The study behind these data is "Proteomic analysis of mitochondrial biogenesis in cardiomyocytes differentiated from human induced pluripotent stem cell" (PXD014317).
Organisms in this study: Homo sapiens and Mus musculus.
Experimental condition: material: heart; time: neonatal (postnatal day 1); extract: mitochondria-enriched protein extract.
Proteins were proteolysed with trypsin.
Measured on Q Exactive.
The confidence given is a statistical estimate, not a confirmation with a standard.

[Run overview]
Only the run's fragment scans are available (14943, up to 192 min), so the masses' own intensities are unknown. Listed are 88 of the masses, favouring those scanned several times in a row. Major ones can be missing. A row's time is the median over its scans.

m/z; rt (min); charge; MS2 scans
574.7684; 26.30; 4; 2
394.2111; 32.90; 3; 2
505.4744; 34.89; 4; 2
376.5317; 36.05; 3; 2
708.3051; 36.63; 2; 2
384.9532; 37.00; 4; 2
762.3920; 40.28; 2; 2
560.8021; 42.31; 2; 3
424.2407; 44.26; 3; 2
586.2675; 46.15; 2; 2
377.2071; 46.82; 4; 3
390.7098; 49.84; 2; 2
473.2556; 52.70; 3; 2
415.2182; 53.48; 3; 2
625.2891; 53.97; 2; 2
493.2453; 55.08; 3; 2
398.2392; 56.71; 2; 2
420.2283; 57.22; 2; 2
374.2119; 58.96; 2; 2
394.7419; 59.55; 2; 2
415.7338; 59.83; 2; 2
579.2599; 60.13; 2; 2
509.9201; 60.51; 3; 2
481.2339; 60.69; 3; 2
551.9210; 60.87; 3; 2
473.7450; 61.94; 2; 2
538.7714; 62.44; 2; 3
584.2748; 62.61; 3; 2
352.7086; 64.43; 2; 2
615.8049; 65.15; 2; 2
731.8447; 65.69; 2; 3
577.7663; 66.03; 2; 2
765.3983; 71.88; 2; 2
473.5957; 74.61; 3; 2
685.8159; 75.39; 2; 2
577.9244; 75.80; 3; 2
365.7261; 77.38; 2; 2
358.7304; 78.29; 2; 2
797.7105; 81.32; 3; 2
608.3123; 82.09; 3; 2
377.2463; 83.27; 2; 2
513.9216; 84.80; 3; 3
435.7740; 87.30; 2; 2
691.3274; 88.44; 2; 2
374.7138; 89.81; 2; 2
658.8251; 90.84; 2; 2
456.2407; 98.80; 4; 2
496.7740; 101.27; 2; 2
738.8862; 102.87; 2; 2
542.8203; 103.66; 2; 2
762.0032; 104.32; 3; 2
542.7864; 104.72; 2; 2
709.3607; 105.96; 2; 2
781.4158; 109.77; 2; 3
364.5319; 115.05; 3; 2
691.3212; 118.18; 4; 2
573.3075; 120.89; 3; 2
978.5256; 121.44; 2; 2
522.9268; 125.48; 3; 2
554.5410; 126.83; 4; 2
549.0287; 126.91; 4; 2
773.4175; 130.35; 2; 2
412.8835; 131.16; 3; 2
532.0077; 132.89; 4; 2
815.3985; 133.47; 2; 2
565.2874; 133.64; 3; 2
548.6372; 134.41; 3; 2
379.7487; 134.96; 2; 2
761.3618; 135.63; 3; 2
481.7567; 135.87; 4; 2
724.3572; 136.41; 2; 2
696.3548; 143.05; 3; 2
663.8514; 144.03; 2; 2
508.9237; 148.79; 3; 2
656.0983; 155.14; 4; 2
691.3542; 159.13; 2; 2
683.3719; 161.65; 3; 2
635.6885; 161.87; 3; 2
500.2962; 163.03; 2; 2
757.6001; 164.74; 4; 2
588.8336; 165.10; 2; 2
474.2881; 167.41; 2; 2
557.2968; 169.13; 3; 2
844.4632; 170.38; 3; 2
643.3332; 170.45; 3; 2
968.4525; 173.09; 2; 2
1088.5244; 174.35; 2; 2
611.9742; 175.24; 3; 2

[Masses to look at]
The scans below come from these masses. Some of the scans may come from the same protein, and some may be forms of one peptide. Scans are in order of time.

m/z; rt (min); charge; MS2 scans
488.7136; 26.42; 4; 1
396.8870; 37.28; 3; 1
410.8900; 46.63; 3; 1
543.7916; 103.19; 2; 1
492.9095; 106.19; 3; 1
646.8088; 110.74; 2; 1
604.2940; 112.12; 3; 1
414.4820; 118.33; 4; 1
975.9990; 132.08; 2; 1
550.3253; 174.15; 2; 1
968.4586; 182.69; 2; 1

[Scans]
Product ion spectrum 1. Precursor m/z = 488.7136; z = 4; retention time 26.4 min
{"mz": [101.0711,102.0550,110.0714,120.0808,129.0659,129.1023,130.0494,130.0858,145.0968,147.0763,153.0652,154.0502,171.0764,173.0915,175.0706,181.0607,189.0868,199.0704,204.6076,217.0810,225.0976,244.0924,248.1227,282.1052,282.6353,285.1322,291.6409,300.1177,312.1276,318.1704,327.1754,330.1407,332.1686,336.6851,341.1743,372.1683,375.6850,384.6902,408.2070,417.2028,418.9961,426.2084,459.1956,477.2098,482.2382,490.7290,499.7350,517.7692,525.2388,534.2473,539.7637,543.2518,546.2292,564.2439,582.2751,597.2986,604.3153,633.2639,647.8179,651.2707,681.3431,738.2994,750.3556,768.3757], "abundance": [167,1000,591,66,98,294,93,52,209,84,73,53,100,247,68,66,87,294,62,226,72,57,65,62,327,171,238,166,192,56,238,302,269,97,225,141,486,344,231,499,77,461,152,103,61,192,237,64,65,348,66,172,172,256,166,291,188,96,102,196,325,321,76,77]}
Candidate sequences:
- RGGHSSVSTESESSSFHSS (confidence 0.99)
Ions assigned: 102.0550 -> immonium E; 110.0714 -> immonium H; 120.0808 -> immonium F; 171.0764 -> int(ST-H2O); 175.0706 -> y2-H2O+; 189.0868 -> int(ST); 199.0704 -> int(ES-H2O); 204.6076 -> b4++; 217.0810 -> int(ES); 225.0976 -> int(HS); 248.1227 -> b5++; 282.6353 -> b6-H2O++; 285.1322 -> int(FH); 291.6409 -> b6++; 312.1276 -> y3-H2O+; 330.1407 -> y3+; 332.1686 -> b7-H2O++; 341.1743 -> b7++; 372.1683 -> int(SFH); 375.6850 -> b8-H2O++; 384.6902 -> b8++; 408.2070 -> b4+; 426.2084 -> b9-H2O++; 459.1956 -> y4-H2O+; 477.2098 -> y4+; 490.7290 -> b10-H2O++; 499.7350 -> b10++; 534.2473 -> b11-H2O++; 543.2518 -> b11++; 546.2292 -> y5-H2O+; 564.2439 -> y5+; 582.2751 -> b6+; 633.2639 -> y6-H2O+; 651.2707 -> y6+; 681.3431 -> b7+; 738.2994 -> y7+; 750.3556 -> b8-H2O+; 768.3757 -> b8+

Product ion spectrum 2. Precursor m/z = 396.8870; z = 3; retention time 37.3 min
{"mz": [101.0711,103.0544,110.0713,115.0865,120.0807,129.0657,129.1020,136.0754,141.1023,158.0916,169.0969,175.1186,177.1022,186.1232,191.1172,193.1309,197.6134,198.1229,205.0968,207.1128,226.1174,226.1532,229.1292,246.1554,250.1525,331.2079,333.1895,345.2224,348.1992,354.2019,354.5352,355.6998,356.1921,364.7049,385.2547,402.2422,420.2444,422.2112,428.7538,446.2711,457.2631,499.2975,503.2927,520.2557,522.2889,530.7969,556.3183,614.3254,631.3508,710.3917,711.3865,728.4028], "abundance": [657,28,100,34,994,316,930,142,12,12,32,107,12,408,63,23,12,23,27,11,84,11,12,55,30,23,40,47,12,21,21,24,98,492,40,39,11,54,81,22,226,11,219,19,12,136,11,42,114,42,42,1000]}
Candidate sequences:
- GAFGKPQGTVAR (confidence 0.99)
Ions assigned: 101.0711 -> a2+; 120.0807 -> immonium F; 129.0657 -> b2+; 158.0916 -> y1-NH3+; 175.1186 -> y1+; 177.1022 -> int(FG-CO); 186.1232 -> int(GK); 198.1229 -> int(PQ-CO); 205.0968 -> int(FG); 226.1174 -> int(PQ); 226.1532 -> int(KP); 229.1292 -> y2-NH3+; 246.1554 -> y2+; 333.1895 -> int(FGK); 345.2224 -> y3+; 354.2019 -> y10+++; 354.5352 -> y10+++ isotope; 355.6998 -> y7-H2O++; 356.1921 -> y7-NH3++; 364.7049 -> y7++; 428.7538 -> y8++; 446.2711 -> y4+; 457.2631 -> y9++; 503.2927 -> y5+; 522.2889 -> y10-NH3++; 530.7969 -> y10++; 614.3254 -> y6-NH3+; 631.3508 -> y6+; 710.3917 -> y7-H2O+; 728.4028 -> y7+

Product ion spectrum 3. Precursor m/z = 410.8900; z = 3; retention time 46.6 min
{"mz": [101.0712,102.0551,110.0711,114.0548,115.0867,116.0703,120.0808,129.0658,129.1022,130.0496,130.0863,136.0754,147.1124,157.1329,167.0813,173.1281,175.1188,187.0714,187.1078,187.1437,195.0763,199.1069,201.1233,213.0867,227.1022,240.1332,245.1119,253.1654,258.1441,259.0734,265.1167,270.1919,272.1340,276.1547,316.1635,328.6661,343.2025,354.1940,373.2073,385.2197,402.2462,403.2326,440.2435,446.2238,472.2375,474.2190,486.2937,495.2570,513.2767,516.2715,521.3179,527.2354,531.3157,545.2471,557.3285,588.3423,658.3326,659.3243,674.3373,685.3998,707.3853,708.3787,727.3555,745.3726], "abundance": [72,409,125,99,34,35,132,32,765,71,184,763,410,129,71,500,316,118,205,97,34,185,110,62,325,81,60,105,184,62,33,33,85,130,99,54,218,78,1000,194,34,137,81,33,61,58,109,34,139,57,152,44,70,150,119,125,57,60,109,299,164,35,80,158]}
Candidate sequences:
- SLKESEALPEK (confidence 0.99)
Ions assigned: 102.0551 -> immonium E; 129.1022 -> y1-H2O+; 130.0863 -> y1-NH3+; 147.1124 -> y1+; 173.1281 -> a2+; 187.1078 -> y3++; 201.1233 -> b2+; 258.1441 -> y2-H2O+; 276.1547 -> y2+; 328.6661 -> b6-H2O++; 373.2073 -> y3+; 474.2190 -> int(KESE); 486.2937 -> y4+; 557.3285 -> y5+; 674.3373 -> b6+; 727.3555 -> b7-H2O+; 745.3726 -> b7+

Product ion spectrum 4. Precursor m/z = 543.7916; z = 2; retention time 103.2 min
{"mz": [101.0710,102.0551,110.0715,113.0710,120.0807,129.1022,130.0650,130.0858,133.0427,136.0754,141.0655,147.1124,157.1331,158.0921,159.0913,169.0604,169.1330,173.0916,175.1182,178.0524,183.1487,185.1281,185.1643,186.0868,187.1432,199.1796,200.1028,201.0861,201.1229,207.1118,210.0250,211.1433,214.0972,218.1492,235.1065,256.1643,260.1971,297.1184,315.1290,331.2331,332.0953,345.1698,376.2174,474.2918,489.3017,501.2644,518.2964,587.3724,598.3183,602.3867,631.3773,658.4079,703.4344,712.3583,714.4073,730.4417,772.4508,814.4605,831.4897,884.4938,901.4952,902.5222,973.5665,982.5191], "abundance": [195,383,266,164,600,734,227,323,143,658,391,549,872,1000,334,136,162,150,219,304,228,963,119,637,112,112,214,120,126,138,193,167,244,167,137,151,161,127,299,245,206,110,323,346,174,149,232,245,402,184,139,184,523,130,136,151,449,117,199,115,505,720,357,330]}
Candidate sequences:
- NAENAIE[Methyl]ALK (confidence 0.90)
Ions assigned: 102.0551 -> immonium E; 129.1022 -> y1-H2O+; 130.0858 -> y1-NH3+; 147.1124 -> y1+; 158.0921 -> a2+; 169.0604 -> b2-NH3+; 186.0868 -> b2+; 260.1971 -> y2+; 297.1184 -> b3-H2O+; 315.1290 -> b3+; 331.2331 -> y3+; 474.2918 -> y4+; 587.3724 -> y5+; 658.4079 -> y6+; 772.4508 -> y7+; 901.4952 -> y8+

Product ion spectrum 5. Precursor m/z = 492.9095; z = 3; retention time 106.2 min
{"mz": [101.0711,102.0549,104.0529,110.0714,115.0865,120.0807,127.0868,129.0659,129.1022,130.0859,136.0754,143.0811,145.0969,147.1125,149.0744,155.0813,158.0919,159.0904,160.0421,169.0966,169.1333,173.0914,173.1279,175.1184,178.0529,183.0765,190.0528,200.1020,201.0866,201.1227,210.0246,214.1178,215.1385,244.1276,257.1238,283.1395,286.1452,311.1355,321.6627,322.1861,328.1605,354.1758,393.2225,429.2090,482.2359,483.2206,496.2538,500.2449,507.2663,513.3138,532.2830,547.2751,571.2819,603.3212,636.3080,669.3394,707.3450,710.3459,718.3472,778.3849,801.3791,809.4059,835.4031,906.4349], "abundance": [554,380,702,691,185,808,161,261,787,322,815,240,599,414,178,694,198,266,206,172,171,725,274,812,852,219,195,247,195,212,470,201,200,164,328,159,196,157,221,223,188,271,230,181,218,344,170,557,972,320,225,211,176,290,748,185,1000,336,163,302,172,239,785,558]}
Candidate sequences:
- TAAANAAAGAAENAFR (confidence 0.99)
Ions assigned: 101.0711 -> int(AG-CO); 102.0549 -> immonium E; 115.0865 -> int(AA-CO); 120.0807 -> immonium F; 129.0659 -> int(AG); 143.0811 -> int(AA); 145.0969 -> a2+; 155.0813 -> b2-H2O+; 158.0919 -> y1-NH3+; 173.0914 -> b2+; 175.1184 -> y1+; 183.0765 -> int(AE-H2O); 200.1020 -> int(AAG); 201.0866 -> int(AE); 214.1178 -> int(AAA); 244.1276 -> b3+; 257.1238 -> int(AAN); 322.1861 -> y2+; 328.1605 -> int(AAAN); 354.1758 -> y6++; 393.2225 -> y3+; 429.2090 -> b5+; 482.2359 -> b6-H2O+; 483.2206 -> b6-NH3+; 500.2449 -> b6+; 507.2663 -> y4+; 571.2819 -> b7+; 636.3080 -> y5+; 707.3450 -> y6+; 778.3849 -> y7+; 835.4031 -> y8+; 906.4349 -> y9+

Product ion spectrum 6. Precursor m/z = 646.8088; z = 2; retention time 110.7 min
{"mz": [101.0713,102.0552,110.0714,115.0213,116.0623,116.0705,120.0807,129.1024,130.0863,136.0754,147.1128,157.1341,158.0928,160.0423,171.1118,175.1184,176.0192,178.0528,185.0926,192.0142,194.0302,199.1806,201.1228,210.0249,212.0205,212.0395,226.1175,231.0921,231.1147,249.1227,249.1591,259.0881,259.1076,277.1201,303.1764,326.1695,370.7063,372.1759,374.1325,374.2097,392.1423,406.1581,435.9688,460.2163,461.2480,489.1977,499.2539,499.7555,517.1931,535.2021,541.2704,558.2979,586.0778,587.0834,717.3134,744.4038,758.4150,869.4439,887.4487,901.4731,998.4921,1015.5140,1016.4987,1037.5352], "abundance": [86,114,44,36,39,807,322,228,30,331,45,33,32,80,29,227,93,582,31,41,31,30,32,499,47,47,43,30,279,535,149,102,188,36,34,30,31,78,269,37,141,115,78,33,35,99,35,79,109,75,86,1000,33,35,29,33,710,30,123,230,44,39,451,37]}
Candidate sequences:
- EFDE[Methyl]LSPSAQR (confidence 0.85)
- another sequence or form (confidence 0.15)
Ions assigned: 101.0713 -> immonium Q; 102.0552 -> a1+; 120.0807 -> immonium F; 158.0928 -> y1-NH3+; 175.1184 -> y1+; 185.0926 -> int(SP); 201.1228 -> int(LS); 249.1227 -> a2+; 259.1076 -> b2-H2O+; 277.1201 -> b2+; 303.1764 -> y2+; 370.7063 -> y7-H2O++; 372.1759 -> int(DE[Methyl]L); 374.1325 -> b3-H2O+; 374.2097 -> y3+; 392.1423 -> b3+; 406.1581 -> int(FDE[Methyl]); 461.2480 -> y4+; 517.1931 -> b4-H2O+; 535.2021 -> b4+; 541.2704 -> y5-NH3+; 558.2979 -> y5+; 717.3134 -> b6-H2O+; 758.4150 -> y7+; 901.4731 -> y8+; 998.4921 -> y9-H2O+; 1016.4987 -> y9+

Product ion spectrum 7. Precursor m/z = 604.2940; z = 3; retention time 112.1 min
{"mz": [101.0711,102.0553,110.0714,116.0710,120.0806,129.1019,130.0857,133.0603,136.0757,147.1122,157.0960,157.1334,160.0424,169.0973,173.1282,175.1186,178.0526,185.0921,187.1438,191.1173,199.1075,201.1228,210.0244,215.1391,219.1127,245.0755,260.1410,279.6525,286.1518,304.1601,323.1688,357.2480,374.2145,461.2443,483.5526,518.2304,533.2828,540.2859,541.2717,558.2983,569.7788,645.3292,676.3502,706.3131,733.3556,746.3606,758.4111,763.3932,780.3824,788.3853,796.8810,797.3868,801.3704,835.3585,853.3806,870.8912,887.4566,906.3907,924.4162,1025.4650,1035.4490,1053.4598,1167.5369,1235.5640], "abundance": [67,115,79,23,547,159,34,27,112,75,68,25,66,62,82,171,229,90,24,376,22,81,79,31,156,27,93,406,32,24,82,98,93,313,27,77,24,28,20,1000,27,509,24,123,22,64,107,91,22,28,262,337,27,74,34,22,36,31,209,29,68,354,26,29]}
Relative to scan 6, the neutral mass is about 518.26 Da heavier. The peaks in common include that scan's y1+, y3+, y4+, y5+ and y7+. Shifted by that mass: scan 6's b4+ to 1053.4598 (b9+ here).
Candidate sequences:
- AFTGREFDELSPSAQR (confidence 0.99)
Ions assigned: 101.0711 -> immonium Q; 102.0553 -> immonium E; 120.0806 -> immonium F; 157.0960 -> int(SP-CO); 173.1282 -> int(LS-CO); 175.1186 -> y1+; 185.0921 -> int(SP); 191.1173 -> a2+; 201.1228 -> int(LS); 219.1127 -> b2+; 245.0755 -> int(DE); 279.6525 -> y5++; 286.1518 -> y2-NH3+; 323.1688 -> y6++; 374.2145 -> y3+; 461.2443 -> y4+; 518.2304 -> b9-H2O++; 533.2828 -> b5+; 540.2859 -> y5-H2O+; 541.2717 -> y5-NH3+; 558.2983 -> y5+; 645.3292 -> y6+; 746.3606 -> y13++; 758.4111 -> y7+; 796.8810 -> y14++; 797.3868 -> y14++ isotope; 887.4566 -> y8+; 924.4162 -> b8+; 1025.4650 -> a9+; 1035.4490 -> b9-H2O+; 1053.4598 -> b9+; 1235.5640 -> b11-H2O+

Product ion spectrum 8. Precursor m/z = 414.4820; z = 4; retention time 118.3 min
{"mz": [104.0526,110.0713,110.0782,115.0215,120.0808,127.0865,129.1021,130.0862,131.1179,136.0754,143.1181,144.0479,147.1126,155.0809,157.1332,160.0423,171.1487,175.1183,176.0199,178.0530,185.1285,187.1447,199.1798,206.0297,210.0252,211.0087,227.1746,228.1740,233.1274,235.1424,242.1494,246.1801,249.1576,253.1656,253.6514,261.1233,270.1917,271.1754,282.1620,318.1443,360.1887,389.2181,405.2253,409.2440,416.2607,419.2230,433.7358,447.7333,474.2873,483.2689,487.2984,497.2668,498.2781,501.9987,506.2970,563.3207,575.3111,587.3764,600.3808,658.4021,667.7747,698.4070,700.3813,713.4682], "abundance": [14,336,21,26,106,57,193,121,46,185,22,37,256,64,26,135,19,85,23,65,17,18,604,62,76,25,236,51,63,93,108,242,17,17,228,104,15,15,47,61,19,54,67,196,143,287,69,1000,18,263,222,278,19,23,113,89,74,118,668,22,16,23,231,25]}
Candidate sequences:
- IRIDAMHGVVGPYVK (confidence 0.99)
Ions assigned: 104.0526 -> immonium M; 110.0713 -> immonium H; 127.0865 -> b2-NH3++; 129.1021 -> y1-H2O+; 130.0862 -> y1-NH3+; 136.0754 -> immonium Y; 147.1126 -> y1+; 155.0809 -> int(GP); 233.1274 -> int(PY-CO); 246.1801 -> y2+; 253.1656 -> b2-NH3+; 253.6514 -> y4++; 261.1233 -> int(PY); 270.1917 -> b2+; 282.1620 -> y5++; 318.1443 -> int(GPY); 360.1887 -> int(PYV); 409.2440 -> y3+; 419.2230 -> b7++; 447.7333 -> b8++; 497.2668 -> b9++; 506.2970 -> y4+; 563.3207 -> y5+; 575.3111 -> b11++; 700.3813 -> b6+

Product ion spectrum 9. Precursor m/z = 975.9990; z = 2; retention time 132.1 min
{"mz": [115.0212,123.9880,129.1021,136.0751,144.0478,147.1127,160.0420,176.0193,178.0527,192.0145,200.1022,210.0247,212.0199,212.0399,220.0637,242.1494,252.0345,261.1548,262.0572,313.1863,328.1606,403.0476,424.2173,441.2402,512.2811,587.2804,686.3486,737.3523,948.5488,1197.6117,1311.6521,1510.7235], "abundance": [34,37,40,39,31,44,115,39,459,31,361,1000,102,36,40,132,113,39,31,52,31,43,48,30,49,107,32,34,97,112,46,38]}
Candidate sequences:
- AQIQAQNPSIDVVYYNK (confidence 0.99)
Ions assigned: 129.1021 -> y1-H2O+; 136.0751 -> immonium Y; 147.1127 -> y1+; 200.1022 -> b2+; 261.1548 -> y2+; 313.1863 -> b3+; 328.1606 -> int(QAQ); 424.2173 -> y3+; 441.2402 -> b4+; 512.2811 -> b5+; 587.2804 -> y4+; 686.3486 -> y5+; 737.3523 -> b7-NH3+; 1197.6117 -> y10+; 1311.6521 -> y11+

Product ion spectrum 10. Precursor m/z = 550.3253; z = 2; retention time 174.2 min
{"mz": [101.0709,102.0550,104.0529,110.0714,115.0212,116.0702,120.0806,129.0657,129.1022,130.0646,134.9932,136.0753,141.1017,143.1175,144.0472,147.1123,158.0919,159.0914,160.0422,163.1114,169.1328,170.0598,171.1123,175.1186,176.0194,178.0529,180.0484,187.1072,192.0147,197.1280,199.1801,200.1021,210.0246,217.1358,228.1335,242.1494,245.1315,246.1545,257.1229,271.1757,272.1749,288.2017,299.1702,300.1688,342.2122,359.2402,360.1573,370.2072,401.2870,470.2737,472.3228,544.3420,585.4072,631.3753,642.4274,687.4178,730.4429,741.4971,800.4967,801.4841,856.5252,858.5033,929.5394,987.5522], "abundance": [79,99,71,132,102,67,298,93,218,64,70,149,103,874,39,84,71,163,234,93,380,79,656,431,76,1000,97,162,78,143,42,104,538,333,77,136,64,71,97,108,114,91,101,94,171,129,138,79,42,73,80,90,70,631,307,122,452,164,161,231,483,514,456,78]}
Candidate sequences:
- GLAGAVSE[Methyl]LLR (confidence 0.90)
Ions assigned: 143.1175 -> a2+; 158.0919 -> y1-NH3+; 171.1123 -> b2+; 175.1186 -> y1+; 200.1021 -> int(AGA); 228.1335 -> int(GAV); 242.1494 -> b3+; 271.1757 -> y2-NH3+; 288.2017 -> y2+; 299.1702 -> b4+; 342.2122 -> a5+; 370.2072 -> b5+; 401.2870 -> y3+; 544.3420 -> y4+; 631.3753 -> y5+; 730.4429 -> y6+; 801.4841 -> y7+; 858.5033 -> y8+; 929.5394 -> y9+

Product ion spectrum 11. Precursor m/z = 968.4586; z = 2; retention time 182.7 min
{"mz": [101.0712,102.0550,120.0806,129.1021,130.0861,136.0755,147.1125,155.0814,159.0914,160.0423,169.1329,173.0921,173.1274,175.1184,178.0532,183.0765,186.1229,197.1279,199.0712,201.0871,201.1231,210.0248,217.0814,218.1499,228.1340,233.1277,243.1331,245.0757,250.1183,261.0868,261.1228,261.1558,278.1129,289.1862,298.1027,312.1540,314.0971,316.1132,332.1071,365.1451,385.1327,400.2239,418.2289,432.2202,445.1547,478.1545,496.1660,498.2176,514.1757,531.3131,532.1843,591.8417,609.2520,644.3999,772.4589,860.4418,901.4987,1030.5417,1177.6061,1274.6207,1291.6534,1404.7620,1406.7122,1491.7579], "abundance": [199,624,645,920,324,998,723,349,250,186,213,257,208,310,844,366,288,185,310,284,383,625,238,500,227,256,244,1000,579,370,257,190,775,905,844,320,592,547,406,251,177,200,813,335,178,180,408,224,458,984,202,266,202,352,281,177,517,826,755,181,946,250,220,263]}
Candidate sequences:
- EADESLNFEEQILEAAK (confidence 0.99)
Ions assigned: 101.0712 -> immonium Q; 102.0550 -> a1+; 120.0806 -> immonium F; 129.1021 -> y1-H2O+; 130.0861 -> y1-NH3+; 147.1125 -> y1+; 173.0921 -> a2+; 183.0765 -> b2-H2O+; 199.0712 -> int(ES-H2O); 201.0871 -> b2+; 201.1231 -> y2-NH3+; 217.0814 -> int(ES); 218.1499 -> y2+; 228.1340 -> int(LN); 243.1331 -> int(LE); 245.0757 -> int(DE); 289.1862 -> y3+; 298.1027 -> b3-H2O+; 314.0971 -> int(DES-H2O); 316.1132 -> b3+; 332.1071 -> int(DES); 400.2239 -> y4-H2O+; 418.2289 -> y4+; 445.1547 -> b4+; 514.1757 -> b5-H2O+; 531.3131 -> y5+; 532.1843 -> b5+; 644.3999 -> y6+; 772.4589 -> y7+; 901.4987 -> y8+; 1030.5417 -> y9+; 1177.6061 -> y10+; 1274.6207 -> y11-NH3+; 1291.6534 -> y11+; 1491.7579 -> y13+

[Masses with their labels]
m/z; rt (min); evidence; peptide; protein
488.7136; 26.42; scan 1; RGGHSSVSTESESSSFHSS; Cxcr4
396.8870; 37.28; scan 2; GAFGKPQGTVAR; Rpl10 (or a close relative)
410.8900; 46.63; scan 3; SLKESEALPEK; Cavin1
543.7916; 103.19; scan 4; NAENAIE[Methyl]ALK; Atp2a2 (or a close relative)
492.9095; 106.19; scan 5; TAAANAAAGAAENAFR; Scamp3
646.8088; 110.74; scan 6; EFDE[Methyl]LSPSAQR; Atp2a2
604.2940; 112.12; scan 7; AFTGREFDELSPSAQR; Atp2a2
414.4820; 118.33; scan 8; IRIDAMHGVVGPYVK; Pgm1
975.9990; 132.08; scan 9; AQIQAQNPSIDVVYYNK; Sfxn3
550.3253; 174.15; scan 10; GLAGAVSE[Methyl]LLR; Tln1
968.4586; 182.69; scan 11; EADESLNFEEQILEAAK; Tln1

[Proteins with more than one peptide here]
- Scans 4, 6 and 7: 3 peptides of Sarcoplasmic/endoplasmic reticulum calcium ATPase 2 (Atp2a2, O55143). These scans cover residues 111-120 and 651-666 of its 1044 residues. 1 of the peptides could also come from a close relative.
- Scans 10 and 11: 2 peptides of Talin-1 (Tln1, P26039). These scans cover residues 614-624 and 2334-2350 of its 2541 residues.